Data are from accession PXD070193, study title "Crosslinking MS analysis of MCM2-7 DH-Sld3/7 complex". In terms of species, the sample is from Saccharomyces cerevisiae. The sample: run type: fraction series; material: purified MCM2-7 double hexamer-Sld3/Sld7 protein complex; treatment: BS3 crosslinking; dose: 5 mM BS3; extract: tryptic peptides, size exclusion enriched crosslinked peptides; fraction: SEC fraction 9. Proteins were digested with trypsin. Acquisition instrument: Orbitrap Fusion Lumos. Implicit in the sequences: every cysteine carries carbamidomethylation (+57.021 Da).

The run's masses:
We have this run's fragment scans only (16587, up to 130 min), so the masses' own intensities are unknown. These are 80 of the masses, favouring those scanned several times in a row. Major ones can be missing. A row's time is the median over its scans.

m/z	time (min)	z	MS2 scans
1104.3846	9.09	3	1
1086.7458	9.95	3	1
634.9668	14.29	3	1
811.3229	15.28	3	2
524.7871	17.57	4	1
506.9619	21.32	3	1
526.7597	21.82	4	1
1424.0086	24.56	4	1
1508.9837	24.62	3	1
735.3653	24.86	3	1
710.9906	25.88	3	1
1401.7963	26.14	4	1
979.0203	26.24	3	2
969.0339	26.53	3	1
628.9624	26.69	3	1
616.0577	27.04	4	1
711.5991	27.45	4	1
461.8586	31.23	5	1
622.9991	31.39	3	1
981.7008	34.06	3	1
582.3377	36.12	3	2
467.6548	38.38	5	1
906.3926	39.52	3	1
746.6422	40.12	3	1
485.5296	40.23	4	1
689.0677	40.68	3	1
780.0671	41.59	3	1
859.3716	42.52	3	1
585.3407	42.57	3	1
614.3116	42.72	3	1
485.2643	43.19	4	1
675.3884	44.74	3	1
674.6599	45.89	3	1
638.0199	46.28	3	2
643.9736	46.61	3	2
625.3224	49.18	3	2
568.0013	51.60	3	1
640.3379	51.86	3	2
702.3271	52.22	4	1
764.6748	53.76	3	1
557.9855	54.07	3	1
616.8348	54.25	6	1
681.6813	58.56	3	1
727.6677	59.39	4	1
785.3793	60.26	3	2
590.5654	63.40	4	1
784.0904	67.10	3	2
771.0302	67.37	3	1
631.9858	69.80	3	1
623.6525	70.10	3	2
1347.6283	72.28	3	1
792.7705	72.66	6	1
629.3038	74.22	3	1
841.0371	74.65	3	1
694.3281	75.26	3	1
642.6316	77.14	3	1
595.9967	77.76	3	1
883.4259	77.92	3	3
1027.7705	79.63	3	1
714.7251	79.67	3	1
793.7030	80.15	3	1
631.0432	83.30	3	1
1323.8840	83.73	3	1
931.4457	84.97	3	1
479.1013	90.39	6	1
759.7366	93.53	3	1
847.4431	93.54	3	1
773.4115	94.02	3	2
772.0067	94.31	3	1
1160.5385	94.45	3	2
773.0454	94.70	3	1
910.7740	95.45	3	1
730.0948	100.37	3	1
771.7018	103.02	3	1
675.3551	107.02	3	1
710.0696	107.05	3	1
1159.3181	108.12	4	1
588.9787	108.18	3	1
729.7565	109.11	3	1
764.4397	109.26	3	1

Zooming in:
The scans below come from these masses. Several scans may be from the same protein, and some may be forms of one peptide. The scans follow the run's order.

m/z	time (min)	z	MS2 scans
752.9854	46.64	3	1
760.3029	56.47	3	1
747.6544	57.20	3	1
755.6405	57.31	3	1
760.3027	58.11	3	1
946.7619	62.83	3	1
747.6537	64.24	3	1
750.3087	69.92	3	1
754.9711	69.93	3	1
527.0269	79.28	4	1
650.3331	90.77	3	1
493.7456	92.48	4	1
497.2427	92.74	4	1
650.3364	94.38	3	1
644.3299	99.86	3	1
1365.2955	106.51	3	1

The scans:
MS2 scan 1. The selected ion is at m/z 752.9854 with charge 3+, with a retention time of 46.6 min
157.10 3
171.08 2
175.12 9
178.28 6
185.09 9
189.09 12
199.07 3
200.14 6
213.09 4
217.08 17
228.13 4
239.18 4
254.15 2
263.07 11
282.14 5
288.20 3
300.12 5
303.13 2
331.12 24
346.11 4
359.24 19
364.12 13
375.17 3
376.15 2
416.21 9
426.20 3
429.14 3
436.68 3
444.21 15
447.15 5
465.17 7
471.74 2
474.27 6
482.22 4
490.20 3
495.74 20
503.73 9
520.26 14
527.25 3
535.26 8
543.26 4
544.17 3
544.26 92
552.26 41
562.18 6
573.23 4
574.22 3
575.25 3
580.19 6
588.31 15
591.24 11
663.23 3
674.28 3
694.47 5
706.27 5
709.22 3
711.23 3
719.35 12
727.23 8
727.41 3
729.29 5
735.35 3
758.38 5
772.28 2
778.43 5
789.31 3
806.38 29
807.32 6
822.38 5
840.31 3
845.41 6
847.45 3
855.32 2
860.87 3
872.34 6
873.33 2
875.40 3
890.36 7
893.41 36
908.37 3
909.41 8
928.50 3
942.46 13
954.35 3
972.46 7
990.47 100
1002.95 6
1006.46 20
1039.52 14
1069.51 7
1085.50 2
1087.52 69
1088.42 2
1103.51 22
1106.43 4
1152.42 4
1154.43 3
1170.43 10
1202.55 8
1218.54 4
Matches:
  SENLM(ox)DTTM(ox)DPPSSMNDALR [firm]
Explained peaks:
- 157.10: internal-PS-CO
- 175.12: y1
- 185.09: internal-PS
- 189.09: a2
- 199.07: b2-H2O
- 200.14: internal-NL-CO
- 213.09: internal-DP
- 217.08: b2
- 228.13: internal-NL
- 263.07: internal-M(ox)D
- 282.14: internal-PPS
- 288.20: y2
- 303.13: a3
- 331.12: b3
- 346.11: internal-M(ox)DT-H2O
- 359.24: y3
- 364.12: internal-M(ox)DT
- 375.17: internal-NLM(ox)
- 376.15: internal-LM(ox)D
- 416.21: a4
- 426.20: b4-H2O
- 444.21: b4
- 465.17: internal-M(ox)DTT
- 474.27: y4
- 490.20: internal-NLM(ox)D
- 495.74: y9^2
- 527.25: b5-CH4SO
- 535.26: y10-H2O^2
- 544.26: y10^2
- 573.23: b5-H2O
- 574.22: b5-NH3
- 588.31: y5
- 591.24: b5
- 706.27: b6
- 719.35: y6
- 789.31: b7-H2O
- 806.38: y7
- 807.32: b7
- 875.40: y8-H2O
- 890.36: b8-H2O
- 893.41: y8
- 908.37: b8
- 972.46: y9-H2O
- 990.47: y9
- 1069.51: y10-H2O
- 1087.52: y10
- 1106.43: b10-CH4SO
- 1152.42: b10-H2O
- 1170.43: b10
- 1202.55: y11

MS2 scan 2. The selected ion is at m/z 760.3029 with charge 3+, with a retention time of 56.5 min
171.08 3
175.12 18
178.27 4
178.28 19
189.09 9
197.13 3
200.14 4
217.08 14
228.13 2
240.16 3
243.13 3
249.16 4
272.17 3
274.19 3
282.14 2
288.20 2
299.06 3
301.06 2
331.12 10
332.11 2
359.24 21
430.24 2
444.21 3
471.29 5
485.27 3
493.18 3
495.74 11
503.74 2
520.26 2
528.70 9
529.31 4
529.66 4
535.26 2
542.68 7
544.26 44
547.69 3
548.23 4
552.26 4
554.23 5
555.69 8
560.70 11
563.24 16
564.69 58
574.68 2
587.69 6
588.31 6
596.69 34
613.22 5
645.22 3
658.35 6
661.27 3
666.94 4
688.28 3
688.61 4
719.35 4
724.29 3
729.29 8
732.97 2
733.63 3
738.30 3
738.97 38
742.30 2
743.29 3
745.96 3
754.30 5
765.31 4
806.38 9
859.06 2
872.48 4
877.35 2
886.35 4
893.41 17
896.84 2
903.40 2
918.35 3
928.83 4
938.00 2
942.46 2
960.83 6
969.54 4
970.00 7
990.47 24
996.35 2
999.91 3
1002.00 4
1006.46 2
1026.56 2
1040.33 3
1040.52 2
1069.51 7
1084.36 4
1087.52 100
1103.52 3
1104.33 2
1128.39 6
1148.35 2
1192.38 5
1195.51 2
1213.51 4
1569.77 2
Against scan 1, this peptide measures about 21.95 Da heavier. Recurring here: scan 1's y5, y6, y7, y8, y9, y9^2, y10 and y10^2. Moved by the same mass: that scan's b10 to 1192.38.
Matches:
  SENLM(ox)DTTMDPPSSMNDALR + a calcium ion in place of two protons (+37.947 Da) (site open) [tentative]
  SENLMDTTM(ox)DPPSSMNDALR plus a calcium ion in place of two protons (+37.947 Da), site not determined [speculative]
Explained peaks for the leading candidate:
- 175.12: y1
- 189.09: a2
- 200.14: internal-NL-CO
- 217.08: b2
- 228.13: internal-NL
- 282.14: internal-PPS
- 288.20: y2
- 331.12: b3
- 359.24: y3
- 444.21: b4
- 495.74: y9^2
- 535.26: y10-H2O^2
- 544.26: y10^2
- 588.31: y5
- 688.28: y18^3
- 688.61: y18^3 13C
- 719.35: y6
- 738.97: parent-CH4SO^3
- 754.30: parent-H2O^3
- 806.38: y7
- 886.35: y16-CH4SO^2
- 893.41: y8
- 918.35: y16^2
- 990.47: y9
- 1069.51: y10-H2O
- 1087.52: y10
- 1128.39: b10-CH4SO
- 1192.38: b10

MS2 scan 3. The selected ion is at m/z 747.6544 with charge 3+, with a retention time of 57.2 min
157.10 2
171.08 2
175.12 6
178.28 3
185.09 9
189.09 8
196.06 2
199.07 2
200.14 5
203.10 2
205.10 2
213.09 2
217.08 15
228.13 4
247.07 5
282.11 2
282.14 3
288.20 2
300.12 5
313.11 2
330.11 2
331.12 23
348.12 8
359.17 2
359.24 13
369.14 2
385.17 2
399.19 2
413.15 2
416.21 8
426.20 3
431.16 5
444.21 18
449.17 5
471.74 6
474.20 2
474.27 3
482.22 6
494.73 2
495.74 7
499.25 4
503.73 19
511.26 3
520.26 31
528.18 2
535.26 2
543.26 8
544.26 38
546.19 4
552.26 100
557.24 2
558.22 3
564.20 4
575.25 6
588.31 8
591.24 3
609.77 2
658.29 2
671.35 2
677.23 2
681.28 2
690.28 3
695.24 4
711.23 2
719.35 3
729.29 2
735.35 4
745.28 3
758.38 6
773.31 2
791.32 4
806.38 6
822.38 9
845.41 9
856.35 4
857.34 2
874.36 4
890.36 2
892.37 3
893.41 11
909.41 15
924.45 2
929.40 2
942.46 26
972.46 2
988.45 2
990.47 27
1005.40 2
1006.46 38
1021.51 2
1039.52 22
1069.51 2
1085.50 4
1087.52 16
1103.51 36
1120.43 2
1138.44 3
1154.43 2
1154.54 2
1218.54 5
Compared with scan 1, this peptide measures about 15.99 Da lighter. The peaks in common include scan 1's b2, b3, b4, y1, y2, y3, y4 and y5. Moved by the same mass: that scan's b5 to 575.25, b6 to 690.28, b7 to 791.32, b8 to 892.37.
Matches:
  SENLMDTTMDPPSSM(ox)NDALR [firm]
Explained peaks:
- 157.10: internal-PS-CO
- 175.12: y1
- 185.09: internal-PS
- 189.09: a2
- 199.07: b2-H2O
- 200.14: internal-NL-CO
- 203.10: internal-TT
- 213.09: internal-DP
- 217.08: b2
- 228.13: internal-NL
- 247.07: internal-MD
- 282.14: internal-PPS
- 288.20: y2
- 313.11: b3-H2O
- 330.11: internal-MDT-H2O
- 331.12: b3
- 348.12: internal-MDT
- 359.17: y6-H2O^2
- 359.24: y3
- 416.21: a4
- 426.20: b4-H2O
- 444.21: b4
- 449.17: internal-MDTT
- 471.74: y9-CH4SO^2
- 474.20: internal-NLMD
- 474.27: y4
- 494.73: y9-H2O^2
- 503.73: y9^2
- 520.26: y10-CH4SO^2
- 543.26: y10-H2O^2
- 552.26: y10^2
- 557.24: b5-H2O
- 558.22: b5-NH3
- 575.25: b5
- 588.31: y5
- 609.77: y11^2
- 671.35: y6-CH4SO
- 690.28: b6
- 735.35: y6
- 758.38: y7-CH4SO
- 773.31: b7-H2O
- 791.32: b7
- 822.38: y7
- 845.41: y8-CH4SO
- 874.36: b8-H2O
- 892.37: b8
- 909.41: y8
- 942.46: y9-CH4SO
- 988.45: y9-H2O
- 1005.40: b9-H2O
- 1006.46: y9
- 1039.52: y10-CH4SO
- 1085.50: y10-H2O
- 1103.51: y10
- 1120.43: b10-H2O
- 1138.44: b10
- 1154.54: y11-CH4SO
- 1218.54: y11

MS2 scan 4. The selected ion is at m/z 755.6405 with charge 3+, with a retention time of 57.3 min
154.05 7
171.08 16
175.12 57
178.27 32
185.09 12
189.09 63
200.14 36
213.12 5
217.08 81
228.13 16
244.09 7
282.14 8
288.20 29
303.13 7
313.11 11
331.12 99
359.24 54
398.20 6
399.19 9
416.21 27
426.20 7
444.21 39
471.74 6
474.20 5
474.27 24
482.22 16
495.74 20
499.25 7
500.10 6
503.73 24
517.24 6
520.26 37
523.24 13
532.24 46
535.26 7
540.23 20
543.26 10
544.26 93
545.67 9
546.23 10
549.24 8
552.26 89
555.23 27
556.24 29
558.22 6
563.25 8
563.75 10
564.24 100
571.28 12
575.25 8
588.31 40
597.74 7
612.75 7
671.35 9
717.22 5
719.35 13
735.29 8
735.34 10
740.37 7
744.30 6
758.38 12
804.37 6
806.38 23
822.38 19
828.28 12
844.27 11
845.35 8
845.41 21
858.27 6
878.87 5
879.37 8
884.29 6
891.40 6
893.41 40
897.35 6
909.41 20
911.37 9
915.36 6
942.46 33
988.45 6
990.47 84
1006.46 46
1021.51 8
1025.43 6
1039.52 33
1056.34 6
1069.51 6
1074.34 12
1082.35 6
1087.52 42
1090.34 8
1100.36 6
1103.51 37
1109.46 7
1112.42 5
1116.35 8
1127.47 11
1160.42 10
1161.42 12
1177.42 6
Matches:
  SENLMDTTM(ox)DPPSSMNDALR, carrying an aluminium ion in place of three protons (+23.958 Da) at an undetermined site [tentative]
  SENLMDTTMDPPSSM(ox)NDALR and an aluminium ion in place of three protons (+23.958 Da), position not fixed by the fragments [speculative]
Explained peaks for the leading candidate:
- 175.12: y1
- 185.09: internal-PS
- 189.09: a2
- 200.14: internal-NL-CO
- 217.08: b2
- 228.13: internal-NL
- 244.09: internal-EN
- 282.14: internal-PPS
- 288.20: y2
- 303.13: a3
- 313.11: b3-H2O
- 331.12: b3
- 359.24: y3
- 416.21: a4
- 426.20: b4-H2O
- 444.21: b4
- 474.27: y4
- 495.74: y9^2
- 535.26: y10-H2O^2
- 544.26: y10^2
- 558.22: b5-NH3
- 571.28: y5-NH3
- 575.25: b5
- 588.31: y5
- 719.35: y6
- 806.38: y7
- 893.41: y8
- 990.47: y9
- 1069.51: y10-H2O
- 1087.52: y10

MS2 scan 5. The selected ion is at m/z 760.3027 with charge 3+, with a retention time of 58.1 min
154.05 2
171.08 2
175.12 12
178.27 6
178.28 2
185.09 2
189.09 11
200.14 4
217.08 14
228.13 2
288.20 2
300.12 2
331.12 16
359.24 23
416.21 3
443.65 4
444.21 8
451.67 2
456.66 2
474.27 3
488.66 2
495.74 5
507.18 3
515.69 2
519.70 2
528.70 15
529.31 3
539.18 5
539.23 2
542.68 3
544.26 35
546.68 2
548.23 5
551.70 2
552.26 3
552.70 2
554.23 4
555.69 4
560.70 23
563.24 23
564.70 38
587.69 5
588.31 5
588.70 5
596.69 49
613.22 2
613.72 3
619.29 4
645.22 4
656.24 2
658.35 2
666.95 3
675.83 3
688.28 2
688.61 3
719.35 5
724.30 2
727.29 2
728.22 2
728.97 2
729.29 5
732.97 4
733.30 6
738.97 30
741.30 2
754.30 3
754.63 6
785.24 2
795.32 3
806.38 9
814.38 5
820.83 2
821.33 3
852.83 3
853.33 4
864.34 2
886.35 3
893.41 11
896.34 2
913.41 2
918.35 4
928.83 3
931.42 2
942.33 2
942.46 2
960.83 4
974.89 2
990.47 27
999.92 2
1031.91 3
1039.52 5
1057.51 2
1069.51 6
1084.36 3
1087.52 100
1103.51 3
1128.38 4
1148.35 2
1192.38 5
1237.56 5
Against scan 1, this peptide measures about 21.95 Da heavier. Shared peaks include that scan's y5, y6, y7, y8, y9, y9^2, y10 and y10^2. Shifted by that mass: that scan's b6 to 728.22, b10 to 1192.38.
Matches:
  SENLMDTTM(ox)DPPSSMNDALR and a calcium ion in place of two protons (+37.947 Da), position not fixed by the fragments [good]
Explained peaks:
- 175.12: y1
- 185.09: internal-PS
- 189.09: a2
- 200.14: internal-NL-CO
- 217.08: b2
- 228.13: internal-NL
- 288.20: y2
- 331.12: b3
- 359.24: y3
- 416.21: a4
- 444.21: b4
- 474.27: y4
- 495.74: y9^2
- 544.26: y10^2
- 588.31: y5
- 688.28: y18^3
- 688.61: y18^3 13C
- 719.35: y6
- 728.22: b6
- 738.97: parent-CH4SO^3
- 754.30: parent-H2O^3
- 754.63: parent-NH3^3
- 806.38: y7
- 820.83: y15-CH4SO^2
- 821.33: y15-CH4SO^2 13C
- 852.83: y15^2
- 853.33: y15^2 13C
- 886.35: y16-CH4SO^2
- 893.41: y8
- 918.35: y16^2
- 974.89: y17^2
- 990.47: y9
- 999.92: y18-CH4SO^2
- 1031.91: y18^2
- 1069.51: y10-H2O
- 1087.52: y10
- 1128.38: b10-CH4SO
- 1192.38: b10

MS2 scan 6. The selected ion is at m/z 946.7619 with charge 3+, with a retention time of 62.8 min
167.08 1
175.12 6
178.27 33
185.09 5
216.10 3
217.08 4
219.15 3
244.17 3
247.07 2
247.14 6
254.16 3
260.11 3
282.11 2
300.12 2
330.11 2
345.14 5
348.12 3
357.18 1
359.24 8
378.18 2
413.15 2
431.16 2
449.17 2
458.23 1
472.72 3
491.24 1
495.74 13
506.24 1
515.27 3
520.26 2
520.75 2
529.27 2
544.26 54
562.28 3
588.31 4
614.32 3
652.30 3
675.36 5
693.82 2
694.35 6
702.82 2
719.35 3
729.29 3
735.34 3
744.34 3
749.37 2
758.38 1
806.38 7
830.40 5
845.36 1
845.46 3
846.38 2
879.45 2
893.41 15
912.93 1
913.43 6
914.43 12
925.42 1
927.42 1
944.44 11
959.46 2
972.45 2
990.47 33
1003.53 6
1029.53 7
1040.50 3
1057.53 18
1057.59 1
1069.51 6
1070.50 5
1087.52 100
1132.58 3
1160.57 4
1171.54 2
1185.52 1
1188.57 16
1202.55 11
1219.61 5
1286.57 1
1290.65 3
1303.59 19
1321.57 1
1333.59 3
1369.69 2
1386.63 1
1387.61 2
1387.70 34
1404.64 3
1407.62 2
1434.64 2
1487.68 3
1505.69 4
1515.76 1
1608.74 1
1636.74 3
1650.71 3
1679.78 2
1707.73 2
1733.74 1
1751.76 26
Against scan 1, this peptide measures about 581.33 Da heavier. Shared peaks include scan 1's y6, y7, y8, y9, y9^2, y10, y10^2 and y11. Shifted by that mass: scan 1's b10 to 1751.76 (b15 here).
Matches:
  TNEIRSENLMDTTMDPPSSMNDALR [firm]
Explained peaks:
- 167.08: internal-PS-H2O
- 175.12: y1
- 185.09: internal-PS
- 216.10: b2
- 217.08: internal-SE
- 247.07: internal-MD
- 330.11: internal-MDT-H2O
- 345.14: b3
- 348.12: internal-MDT
- 357.18: internal-NEI
- 359.24: y3
- 449.17: internal-MDTT
- 458.23: b4
- 472.72: b8^2
- 495.74: y9^2
- 520.26: b9-H2O^2
- 520.75: b9-NH3^2
- 529.27: b9^2
- 544.26: y10^2
- 588.31: y5
- 614.32: b5
- 652.30: b11^2
- 693.82: b12-H2O^2
- 702.82: b12^2
- 719.35: y6
- 744.34: b13-H2O^2
- 806.38: y7
- 830.40: b7
- 893.41: y8
- 927.42: b8-NH3
- 944.44: b8
- 972.45: y9-H2O
- 990.47: y9
- 1029.53: a9
- 1040.50: b9-NH3
- 1057.53: b9
- 1069.51: y10-H2O
- 1070.50: y10-NH3
- 1087.52: y10
- 1160.57: a10
- 1171.54: b10-NH3
- 1185.52: y11-NH3
- 1188.57: b10
- 1202.55: y11
- 1286.57: b11-NH3
- 1303.59: b11
- 1333.59: y12
- 1386.63: b12-H2O
- 1387.61: b12-NH3
- 1404.64: b12
- 1434.64: y13
- 1487.68: b13-H2O
- 1505.69: b13
- 1608.74: a14
- 1636.74: b14
- 1650.71: y15
- 1733.74: b15-H2O
- 1751.76: b15

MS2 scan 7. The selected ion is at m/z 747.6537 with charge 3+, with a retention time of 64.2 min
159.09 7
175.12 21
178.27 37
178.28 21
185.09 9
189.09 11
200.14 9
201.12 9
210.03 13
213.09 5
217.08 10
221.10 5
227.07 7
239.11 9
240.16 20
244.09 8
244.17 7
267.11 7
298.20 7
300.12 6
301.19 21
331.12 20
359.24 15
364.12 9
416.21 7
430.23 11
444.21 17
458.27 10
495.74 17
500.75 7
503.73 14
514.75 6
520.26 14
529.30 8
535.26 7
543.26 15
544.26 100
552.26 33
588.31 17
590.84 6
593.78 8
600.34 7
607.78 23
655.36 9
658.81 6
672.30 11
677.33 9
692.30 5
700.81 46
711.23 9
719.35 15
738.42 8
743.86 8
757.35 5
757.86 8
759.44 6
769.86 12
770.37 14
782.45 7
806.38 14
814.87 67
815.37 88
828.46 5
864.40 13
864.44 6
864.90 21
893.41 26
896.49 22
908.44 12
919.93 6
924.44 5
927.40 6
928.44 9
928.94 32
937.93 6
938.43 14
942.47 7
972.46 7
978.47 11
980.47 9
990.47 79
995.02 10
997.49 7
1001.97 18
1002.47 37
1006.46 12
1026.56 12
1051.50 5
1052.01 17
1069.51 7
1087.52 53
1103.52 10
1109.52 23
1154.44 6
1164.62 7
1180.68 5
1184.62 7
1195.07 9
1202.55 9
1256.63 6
The same precursor as scan 3, but 7 min later. A modification may sit on another residue here, which would move the fragments between the two sites. Shared peaks include scan 3's b2, b3, b4, y1, y3 and y5.
Matches:
  SENLMDTTM(ox)DPPSSMNDALR [tentative]
  SENLM(ox)DTTMDPPSSMNDALR [tentative]
Explained peaks for the leading candidate:
- 175.12: y1
- 189.09: a2
- 217.08: b2
- 331.12: b3
- 359.24: y3
- 364.12: internal-TM(ox)D
- 416.21: a4
- 444.21: b4
- 495.74: y9^2
- 535.26: y10-H2O^2
- 544.26: y10^2
- 588.31: y5
- 719.35: y6
- 806.38: y7
- 893.41: y8
- 972.46: y9-H2O
- 990.47: y9
- 1069.51: y10-H2O
- 1087.52: y10
- 1154.44: b10
- 1202.55: y11

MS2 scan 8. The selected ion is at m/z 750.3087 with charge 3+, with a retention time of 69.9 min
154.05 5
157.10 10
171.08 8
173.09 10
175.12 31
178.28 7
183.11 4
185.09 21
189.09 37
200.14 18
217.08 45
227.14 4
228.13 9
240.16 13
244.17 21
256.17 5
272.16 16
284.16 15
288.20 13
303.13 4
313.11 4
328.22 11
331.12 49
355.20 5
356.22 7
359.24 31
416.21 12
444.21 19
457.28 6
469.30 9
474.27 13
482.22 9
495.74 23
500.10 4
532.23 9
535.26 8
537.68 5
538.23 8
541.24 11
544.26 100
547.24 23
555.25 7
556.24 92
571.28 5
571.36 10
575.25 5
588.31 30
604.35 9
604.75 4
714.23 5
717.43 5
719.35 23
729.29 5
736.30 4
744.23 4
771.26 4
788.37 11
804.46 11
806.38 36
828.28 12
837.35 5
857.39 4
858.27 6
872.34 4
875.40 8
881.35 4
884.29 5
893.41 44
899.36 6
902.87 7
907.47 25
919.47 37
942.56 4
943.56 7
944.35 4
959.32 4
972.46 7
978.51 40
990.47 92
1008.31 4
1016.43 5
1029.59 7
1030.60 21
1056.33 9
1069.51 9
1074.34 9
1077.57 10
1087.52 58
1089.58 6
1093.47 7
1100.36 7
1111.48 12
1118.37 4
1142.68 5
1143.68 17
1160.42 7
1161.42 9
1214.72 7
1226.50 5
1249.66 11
Compared with scan 3, the neutral mass is about 7.96 Da heavier. Recurring here: scan 3's b3, b4, b5, y1, y2, y3, y4 and y5. Moved by the same mass: that scan's y11 to 1226.50.
Matches:
  SENLMDTTMDPPSSMNDALR with an aluminium ion in place of three protons (+23.958 Da) (unlocalised) [good]
Explained peaks:
- 157.10: internal-PS-CO
- 175.12: y1
- 185.09: internal-PS
- 189.09: a2
- 200.14: internal-NL-CO
- 217.08: b2
- 228.13: internal-NL
- 288.20: y2
- 303.13: a3
- 313.11: b3-H2O
- 331.12: b3
- 359.24: y3
- 416.21: a4
- 444.21: b4
- 474.27: y4
- 495.74: y9^2
- 535.26: y10-H2O^2
- 544.26: y10^2
- 571.28: y5-NH3
- 575.25: b5
- 588.31: y5
- 604.75: y11-H2O^2
- 719.35: y6
- 788.37: y7-H2O
- 806.38: y7
- 875.40: y8-H2O
- 893.41: y8
- 972.46: y9-H2O
- 990.47: y9
- 1069.51: y10-H2O
- 1087.52: y10
- 1226.50: y11

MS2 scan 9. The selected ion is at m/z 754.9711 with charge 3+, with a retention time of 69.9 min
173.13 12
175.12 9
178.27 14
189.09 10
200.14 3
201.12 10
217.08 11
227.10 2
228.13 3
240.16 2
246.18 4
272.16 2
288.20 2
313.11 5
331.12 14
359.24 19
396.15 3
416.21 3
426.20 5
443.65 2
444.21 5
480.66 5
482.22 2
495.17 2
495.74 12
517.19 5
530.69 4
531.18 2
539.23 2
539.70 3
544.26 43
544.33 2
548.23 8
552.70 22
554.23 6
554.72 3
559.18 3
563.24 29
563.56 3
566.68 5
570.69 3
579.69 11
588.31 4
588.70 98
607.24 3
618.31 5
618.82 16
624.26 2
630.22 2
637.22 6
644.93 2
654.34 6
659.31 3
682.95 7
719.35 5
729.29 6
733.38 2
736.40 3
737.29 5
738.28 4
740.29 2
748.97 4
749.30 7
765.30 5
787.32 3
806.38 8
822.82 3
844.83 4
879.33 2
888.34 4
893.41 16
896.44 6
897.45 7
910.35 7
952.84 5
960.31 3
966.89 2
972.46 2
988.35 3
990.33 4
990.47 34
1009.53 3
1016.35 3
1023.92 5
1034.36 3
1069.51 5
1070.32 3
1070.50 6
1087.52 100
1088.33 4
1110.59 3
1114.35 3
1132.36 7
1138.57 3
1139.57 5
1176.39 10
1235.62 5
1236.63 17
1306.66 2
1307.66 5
Against scan 5, the neutral mass is about 15.99 Da lighter. Shared peaks include that scan's y5, y6, y7, y8, y9, y9^2, y10 and y10^2. Shifted by that mass, divided by the ion's charge: that scan's b10 to 1176.39, y15^2 to 844.83, y16^2 to 910.35, y17^2 to 966.89, y18^2 to 1023.92.
Matches:
  SENLMDTTMDPPSSMNDALR with a calcium ion in place of two protons (+37.947 Da); the site is not settled [good]
Explained peaks:
- 175.12: y1
- 189.09: a2
- 200.14: internal-NL-CO
- 217.08: b2
- 228.13: internal-NL
- 288.20: y2
- 313.11: b3-H2O
- 331.12: b3
- 359.24: y3
- 416.21: a4
- 426.20: b4-H2O
- 444.21: b4
- 495.74: y9^2
- 544.26: y10^2
- 588.31: y5
- 644.93: y17^3
- 682.95: y18^3
- 719.35: y6
- 748.97: parent-H2O^3
- 749.30: parent-NH3^3
- 787.32: y14^2
- 806.38: y7
- 844.83: y15^2
- 893.41: y8
- 910.35: y16^2
- 966.89: y17^2
- 972.46: y9-H2O
- 990.47: y9
- 1023.92: y18^2
- 1069.51: y10-H2O
- 1070.50: y10-NH3
- 1087.52: y10
- 1176.39: b10

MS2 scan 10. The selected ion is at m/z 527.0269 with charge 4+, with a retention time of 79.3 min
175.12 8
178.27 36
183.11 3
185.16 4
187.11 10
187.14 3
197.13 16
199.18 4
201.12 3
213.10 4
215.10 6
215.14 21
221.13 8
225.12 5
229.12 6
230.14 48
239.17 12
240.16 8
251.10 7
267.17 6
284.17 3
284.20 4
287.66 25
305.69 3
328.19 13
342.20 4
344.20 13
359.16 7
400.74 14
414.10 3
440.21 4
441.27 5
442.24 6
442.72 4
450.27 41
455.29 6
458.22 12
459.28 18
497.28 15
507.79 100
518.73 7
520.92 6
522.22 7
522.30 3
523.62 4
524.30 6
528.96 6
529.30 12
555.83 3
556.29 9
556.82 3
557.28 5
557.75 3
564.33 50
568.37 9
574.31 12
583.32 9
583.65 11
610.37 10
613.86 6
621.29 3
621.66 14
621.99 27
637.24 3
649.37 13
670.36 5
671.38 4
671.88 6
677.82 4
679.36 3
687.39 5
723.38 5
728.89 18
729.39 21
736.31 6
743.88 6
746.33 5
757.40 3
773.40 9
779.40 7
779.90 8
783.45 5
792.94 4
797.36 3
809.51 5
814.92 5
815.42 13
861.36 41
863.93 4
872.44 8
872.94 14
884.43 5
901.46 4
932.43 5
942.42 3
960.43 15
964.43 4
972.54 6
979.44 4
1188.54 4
Matches:
  EIDYKDDVLDVILN(deam)QRR [firm]
Explained peaks:
- 175.12: y1
- 187.11: internal-DV-CO
- 201.12: internal-ID-CO
- 215.10: internal-DV
- 215.14: a2
- 225.12: b2-H2O
- 229.12: internal-ID
- 230.14: y3^2
- 287.66: y4^2
- 328.19: internal-DVL
- 342.20: internal-ILN(deam)
- 344.20: y5^2
- 359.16: internal-KDD
- 400.74: y6^2
- 441.27: y3-H2O
- 450.27: y7^2
- 458.22: internal-KDDV
- 459.28: y3
- 507.79: y8^2
- 522.22: internal-DYKD
- 528.96: y13^3
- 556.29: y4-H2O
- 557.28: y4-NH3
- 564.33: y9^2
- 574.31: y4
- 583.32: y14^3
- 583.65: y14^3 13C
- 613.86: y10^2
- 621.66: y15^3
- 621.99: y15^3 13C
- 670.36: y5-NH3
- 671.38: y11^2
- 671.88: y11^2 13C
- 687.39: y5
- 728.89: y12^2
- 729.39: y12^2 13C
- 746.33: b6-H2O
- 783.45: y6-NH3
- 792.94: y13^2
- 861.36: b7-H2O
- 960.43: b8-H2O
- 1188.54: b10-H2O

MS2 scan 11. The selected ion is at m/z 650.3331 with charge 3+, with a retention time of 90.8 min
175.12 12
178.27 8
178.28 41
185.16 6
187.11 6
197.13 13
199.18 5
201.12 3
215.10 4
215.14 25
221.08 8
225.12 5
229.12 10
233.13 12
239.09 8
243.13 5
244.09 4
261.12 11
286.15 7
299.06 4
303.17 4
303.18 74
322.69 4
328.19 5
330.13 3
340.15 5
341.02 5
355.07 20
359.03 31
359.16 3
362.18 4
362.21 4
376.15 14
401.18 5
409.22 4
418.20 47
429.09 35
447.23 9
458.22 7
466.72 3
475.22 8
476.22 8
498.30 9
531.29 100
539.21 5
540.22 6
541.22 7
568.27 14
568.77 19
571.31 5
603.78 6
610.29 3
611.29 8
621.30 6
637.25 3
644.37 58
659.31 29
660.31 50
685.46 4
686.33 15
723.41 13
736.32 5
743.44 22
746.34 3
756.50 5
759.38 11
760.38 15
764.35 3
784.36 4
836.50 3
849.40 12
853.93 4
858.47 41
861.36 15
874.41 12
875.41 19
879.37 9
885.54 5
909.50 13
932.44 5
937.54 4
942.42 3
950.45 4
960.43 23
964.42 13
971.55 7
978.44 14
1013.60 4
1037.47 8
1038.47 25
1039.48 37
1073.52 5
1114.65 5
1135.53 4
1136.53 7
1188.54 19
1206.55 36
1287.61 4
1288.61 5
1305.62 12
Against scan 10, this peptide measures about 156.10 Da lighter. Shared peaks include scan 10's y1. Shifted by that mass, divided by the ion's charge: that scan's y3 to 303.18 (y2 here), y4 to 418.20 (y3 here), y5 to 531.29 (y4 here), y6^2 to 322.69 (y5^2 here).
Matches:
  EIDYKDDVLDVILN(deam)QR [firm]
Explained peaks:
- 175.12: y1
- 187.11: internal-DV-CO
- 201.12: internal-ID-CO
- 215.10: internal-DV
- 215.14: a2
- 225.12: b2-H2O
- 229.12: internal-ID
- 243.13: b2
- 244.09: internal-N(deam)Q
- 286.15: y2-NH3
- 303.18: y2
- 322.69: y5^2
- 328.19: internal-DVL
- 330.13: internal-DDV
- 340.15: b3-H2O
- 359.16: internal-KDD
- 401.18: y3-NH3
- 418.20: y3
- 458.22: internal-KDDV
- 531.29: y4
- 603.78: b10^2
- 644.37: y5
- 743.44: y6
- 746.34: b6-H2O
- 764.35: b6
- 853.93: y14^2
- 858.47: y7
- 861.36: b7-H2O
- 879.37: b7
- 950.45: a8
- 960.43: b8-H2O
- 971.55: y8
- 978.44: b8
- 1073.52: b9-H2O
- 1188.54: b10-H2O
- 1206.55: b10
- 1287.61: b11-H2O
- 1288.61: b11-H2O 13C
- 1305.62: b11

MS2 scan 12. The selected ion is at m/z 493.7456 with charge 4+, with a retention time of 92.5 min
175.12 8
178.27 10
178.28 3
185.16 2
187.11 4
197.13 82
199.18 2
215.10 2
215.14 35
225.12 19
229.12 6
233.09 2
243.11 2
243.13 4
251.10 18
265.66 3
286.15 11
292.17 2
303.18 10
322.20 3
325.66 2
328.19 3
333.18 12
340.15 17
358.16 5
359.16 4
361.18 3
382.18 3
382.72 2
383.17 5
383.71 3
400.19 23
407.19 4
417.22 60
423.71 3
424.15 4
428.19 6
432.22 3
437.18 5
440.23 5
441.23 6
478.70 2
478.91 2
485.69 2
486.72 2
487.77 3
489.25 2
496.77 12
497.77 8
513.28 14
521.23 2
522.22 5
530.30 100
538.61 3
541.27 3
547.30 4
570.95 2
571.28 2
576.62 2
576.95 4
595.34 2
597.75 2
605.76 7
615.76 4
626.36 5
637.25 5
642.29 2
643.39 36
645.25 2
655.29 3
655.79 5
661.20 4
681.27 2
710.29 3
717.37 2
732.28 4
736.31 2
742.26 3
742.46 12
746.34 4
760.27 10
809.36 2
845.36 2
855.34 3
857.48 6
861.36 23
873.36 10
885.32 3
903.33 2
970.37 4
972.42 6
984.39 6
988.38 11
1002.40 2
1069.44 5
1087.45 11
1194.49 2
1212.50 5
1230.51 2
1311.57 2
Relative to scan 11, this peptide measures about 22.98 Da heavier. Shared peaks include scan 11's b2, y1 and y2.
Matches:
  EIDYKDDVLDVILNQR with an aluminium ion in place of three protons (+23.958 Da); the site is not settled [good]
Explained peaks:
- 175.12: y1
- 187.11: internal-DV-CO
- 215.10: internal-DV
- 215.14: a2
- 225.12: b2-H2O
- 229.12: internal-ID
- 243.11: internal-NQ
- 243.13: b2
- 265.66: y4^2
- 286.15: y2-NH3
- 292.17: internal-YK
- 303.18: y2
- 322.20: y5^2
- 328.19: internal-DVL
- 340.15: b3-H2O
- 358.16: b3
- 359.16: internal-KDD
- 400.19: y3-NH3
- 407.19: internal-DYK
- 417.22: y3
- 432.22: y7-H2O^2
- 441.23: y7^2
- 489.25: y8-NH3^2
- 497.77: y8^2
- 513.28: y4-NH3
- 521.23: b4
- 522.22: internal-DYKD
- 530.30: y4
- 547.30: y9^2
- 615.76: b10^2
- 626.36: y5-NH3
- 643.39: y5
- 717.37: y12-H2O^2
- 742.46: y6
- 746.34: b6-H2O
- 861.36: b7-H2O
- 1212.50: b10-H2O
- 1230.51: b10
- 1311.57: b11-H2O

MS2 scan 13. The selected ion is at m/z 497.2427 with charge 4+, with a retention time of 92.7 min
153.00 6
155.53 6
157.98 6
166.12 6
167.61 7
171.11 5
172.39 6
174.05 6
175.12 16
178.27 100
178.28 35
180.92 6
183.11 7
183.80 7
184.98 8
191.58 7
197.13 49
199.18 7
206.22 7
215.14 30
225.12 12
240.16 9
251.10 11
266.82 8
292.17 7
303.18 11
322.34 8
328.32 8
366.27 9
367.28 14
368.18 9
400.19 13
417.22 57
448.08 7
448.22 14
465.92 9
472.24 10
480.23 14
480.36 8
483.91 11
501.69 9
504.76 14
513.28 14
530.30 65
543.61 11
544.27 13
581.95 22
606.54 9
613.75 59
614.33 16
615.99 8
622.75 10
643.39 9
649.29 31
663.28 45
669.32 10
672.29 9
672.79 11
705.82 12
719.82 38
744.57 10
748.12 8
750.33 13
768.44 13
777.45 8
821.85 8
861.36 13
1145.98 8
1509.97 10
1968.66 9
Compared with scan 12, the neutral mass is about 13.99 Da heavier. Shared peaks include that scan's y1, y2, y3, y4 and y5. Moved by the same mass, divided by the ion's charge: scan 12's b10^2 to 622.75, y7^2 to 448.22, y8^2 to 504.76.
Matches:
  EIDYKDDVLDVILNQR and a calcium ion in place of two protons (+37.947 Da), position not fixed by the fragments [good]
Explained peaks:
- 175.12: y1
- 215.14: a2
- 225.12: b2-H2O
- 292.17: internal-YK
- 303.18: y2
- 400.19: y3-NH3
- 417.22: y3
- 448.22: y7^2
- 504.76: y8^2
- 513.28: y4-NH3
- 530.30: y4
- 543.61: y13^3
- 581.95: y14^3
- 613.75: b10-H2O^2
- 622.75: b10^2
- 643.39: y5
- 663.28: b11-H2O^2
- 669.32: y11^2
- 672.29: b11^2
- 672.79: b11^2 13C
- 719.82: b12-H2O^2
- 861.36: b7-H2O

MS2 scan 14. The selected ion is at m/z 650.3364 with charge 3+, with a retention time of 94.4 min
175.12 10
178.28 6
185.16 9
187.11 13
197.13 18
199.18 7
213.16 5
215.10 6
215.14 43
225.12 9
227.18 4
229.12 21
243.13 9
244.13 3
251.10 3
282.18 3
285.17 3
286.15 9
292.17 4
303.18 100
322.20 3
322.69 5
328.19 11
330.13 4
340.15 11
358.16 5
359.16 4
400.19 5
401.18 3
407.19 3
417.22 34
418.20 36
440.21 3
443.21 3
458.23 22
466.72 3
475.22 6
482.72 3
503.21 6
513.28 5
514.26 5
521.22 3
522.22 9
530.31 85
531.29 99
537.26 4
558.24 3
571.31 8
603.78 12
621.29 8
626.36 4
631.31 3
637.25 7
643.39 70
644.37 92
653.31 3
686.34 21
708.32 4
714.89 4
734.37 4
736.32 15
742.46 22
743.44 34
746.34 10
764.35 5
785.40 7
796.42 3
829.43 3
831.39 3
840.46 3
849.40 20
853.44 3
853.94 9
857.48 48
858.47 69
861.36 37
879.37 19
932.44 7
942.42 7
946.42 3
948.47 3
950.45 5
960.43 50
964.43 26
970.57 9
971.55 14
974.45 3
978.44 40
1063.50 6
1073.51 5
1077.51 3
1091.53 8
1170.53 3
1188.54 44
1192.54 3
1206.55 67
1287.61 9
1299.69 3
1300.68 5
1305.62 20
Same precursor as scan 11, but 4 min later. Shared peaks include scan 11's y3, y4, y5, y5^2, y6, y7, y8 and y14^2.
Matches:
  EIDYKDDVLDVILN(deam)QR [firm]
Explained peaks:
- 175.12: y1
- 185.16: internal-VL-CO
- 187.11: internal-DV-CO
- 199.18: internal-IL-CO
- 213.16: internal-VL
- 215.10: internal-DV
- 215.14: a2
- 225.12: b2-H2O
- 227.18: internal-IL
- 229.12: internal-ID
- 243.13: b2
- 244.13: internal-KD
- 285.17: y2-H2O
- 286.15: y2-NH3
- 292.17: internal-YK
- 303.18: y2
- 322.69: y5^2
- 328.19: internal-DVL
- 330.13: internal-DDV
- 340.15: b3-H2O
- 358.16: b3
- 359.16: internal-KDD
- 400.19: y3-H2O
- 401.18: y3-NH3
- 407.19: internal-DYK
- 418.20: y3
- 443.21: internal-DDVL
- 458.23: internal-KDDV
- 503.21: b4-H2O
- 513.28: y4-H2O
- 514.26: y4-NH3
- 521.22: b4
- 522.22: internal-DYKD
- 531.29: y4
- 537.26: b9-H2O^2
- 603.78: b10^2
- 631.31: b5-H2O
- 644.37: y5
- 653.31: b11^2
- 714.89: y12^2
- 743.44: y6
- 746.34: b6-H2O
- 764.35: b6
- 796.42: y13^2
- 840.46: y7-H2O
- 853.94: y14^2
- 858.47: y7
- 861.36: b7-H2O
- 879.37: b7
- 950.45: a8
- 960.43: b8-H2O
- 971.55: y8
- 978.44: b8
- 1073.51: b9-H2O
- 1091.53: b9
- 1188.54: b10-H2O
- 1206.55: b10
- 1287.61: b11-H2O
- 1300.68: y11
- 1305.62: b11

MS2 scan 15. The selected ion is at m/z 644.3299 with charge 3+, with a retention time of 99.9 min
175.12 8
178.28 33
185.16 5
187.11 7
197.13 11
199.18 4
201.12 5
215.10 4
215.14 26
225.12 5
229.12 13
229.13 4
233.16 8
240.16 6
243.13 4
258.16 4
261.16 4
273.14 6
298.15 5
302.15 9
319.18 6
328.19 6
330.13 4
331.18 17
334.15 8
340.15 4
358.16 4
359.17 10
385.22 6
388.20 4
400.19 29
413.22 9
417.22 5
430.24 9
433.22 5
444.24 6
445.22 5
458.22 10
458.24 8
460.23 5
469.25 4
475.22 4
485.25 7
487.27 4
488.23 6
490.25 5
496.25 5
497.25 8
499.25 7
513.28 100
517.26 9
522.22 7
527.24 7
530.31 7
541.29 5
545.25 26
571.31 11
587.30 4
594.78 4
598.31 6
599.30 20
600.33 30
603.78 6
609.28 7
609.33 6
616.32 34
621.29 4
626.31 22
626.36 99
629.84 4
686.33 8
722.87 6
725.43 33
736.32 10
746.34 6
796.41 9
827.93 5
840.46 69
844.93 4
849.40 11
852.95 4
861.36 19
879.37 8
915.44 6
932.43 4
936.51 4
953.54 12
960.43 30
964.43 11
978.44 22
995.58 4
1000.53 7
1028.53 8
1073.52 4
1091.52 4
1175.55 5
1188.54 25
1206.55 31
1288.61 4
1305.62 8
Matches: not identified

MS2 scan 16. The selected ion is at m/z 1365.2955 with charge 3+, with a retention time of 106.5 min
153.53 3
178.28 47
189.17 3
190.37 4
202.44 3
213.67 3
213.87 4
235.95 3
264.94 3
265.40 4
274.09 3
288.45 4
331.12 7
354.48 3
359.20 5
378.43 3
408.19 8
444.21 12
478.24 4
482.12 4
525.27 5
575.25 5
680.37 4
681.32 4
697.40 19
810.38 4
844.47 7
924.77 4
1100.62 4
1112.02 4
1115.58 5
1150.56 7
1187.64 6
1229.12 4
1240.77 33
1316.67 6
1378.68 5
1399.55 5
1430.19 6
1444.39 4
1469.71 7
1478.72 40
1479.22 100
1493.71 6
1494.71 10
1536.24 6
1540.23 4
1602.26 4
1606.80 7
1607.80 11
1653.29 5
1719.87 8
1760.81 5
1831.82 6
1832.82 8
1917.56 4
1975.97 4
Relative to scan 8, the neutral mass is about 1844.96 Da heavier. Recurring here: that scan's b3, b4 and b5.
Matches:
  SENLMDTTMDPPSSMNDALREVVEDETELFPPNLTR [good]
Explained peaks:
- 331.12: b3
- 444.21: b4
- 575.25: b5
- 680.37: y6-NH3
- 697.40: y6
- 844.47: y7
- 1187.64: y10
- 1229.12: y21^2
- 1430.19: y25^2
- 1469.71: y26-H2O^2
- 1478.72: y26^2
- 1479.22: y26^2 13C
- 1536.24: y27^2

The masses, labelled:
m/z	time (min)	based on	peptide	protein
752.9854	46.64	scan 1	SENLM(ox)DTTM(ox)DPPSSMNDALR	MCM7
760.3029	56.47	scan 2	SENLM(ox)DTTMDPPSSMNDALR with a calcium ion in place of two protons (+37.947 Da) (unlocalised) (site uncertain)	MCM7
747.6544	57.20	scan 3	SENLMDTTMDPPSSM(ox)NDALR	MCM7
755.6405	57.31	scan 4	SENLMDTTM(ox)DPPSSMNDALR, carrying an aluminium ion in place of three protons (+23.958 Da) at an undetermined site (site uncertain)	MCM7
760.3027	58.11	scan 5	SENLMDTTM(ox)DPPSSMNDALR, carrying a calcium ion in place of two protons (+37.947 Da) at an undetermined site	MCM7
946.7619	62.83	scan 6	TNEIRSENLMDTTMDPPSSMNDALR	MCM7
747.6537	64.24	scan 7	SENLMDTTM(ox)DPPSSMNDALR (site uncertain)	MCM7
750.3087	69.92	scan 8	SENLMDTTMDPPSSMNDALR and an aluminium ion in place of three protons (+23.958 Da), position not fixed by the fragments	MCM7
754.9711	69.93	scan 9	SENLMDTTMDPPSSMNDALR plus a calcium ion in place of two protons (+37.947 Da), site not determined	MCM7
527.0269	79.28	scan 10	EIDYKDDVLDVILN(deam)QRR	MCM7
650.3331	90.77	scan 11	EIDYKDDVLDVILN(deam)QR	MCM7
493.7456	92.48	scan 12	EIDYKDDVLDVILNQR + an aluminium ion in place of three protons (+23.958 Da) (site open)	MCM7
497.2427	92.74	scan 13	EIDYKDDVLDVILNQR with a calcium ion in place of two protons (+37.947 Da); the site is not settled	MCM7
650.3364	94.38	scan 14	EIDYKDDVLDVILN(deam)QR	MCM7
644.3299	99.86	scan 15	not assigned	-
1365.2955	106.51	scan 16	SENLMDTTMDPPSSMNDALREVVEDETELFPPNLTR	MCM7

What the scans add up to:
- Scans 1, 2, 3, 4, 5, 6, 7, 8, 9, 10, 11, 12, 13, 14 and 16: 5 peptides of DNA replication licensing factor MCM7 (MCM7, P38132). These scans cover residues 131-147 and 158-198 of its 845 residues.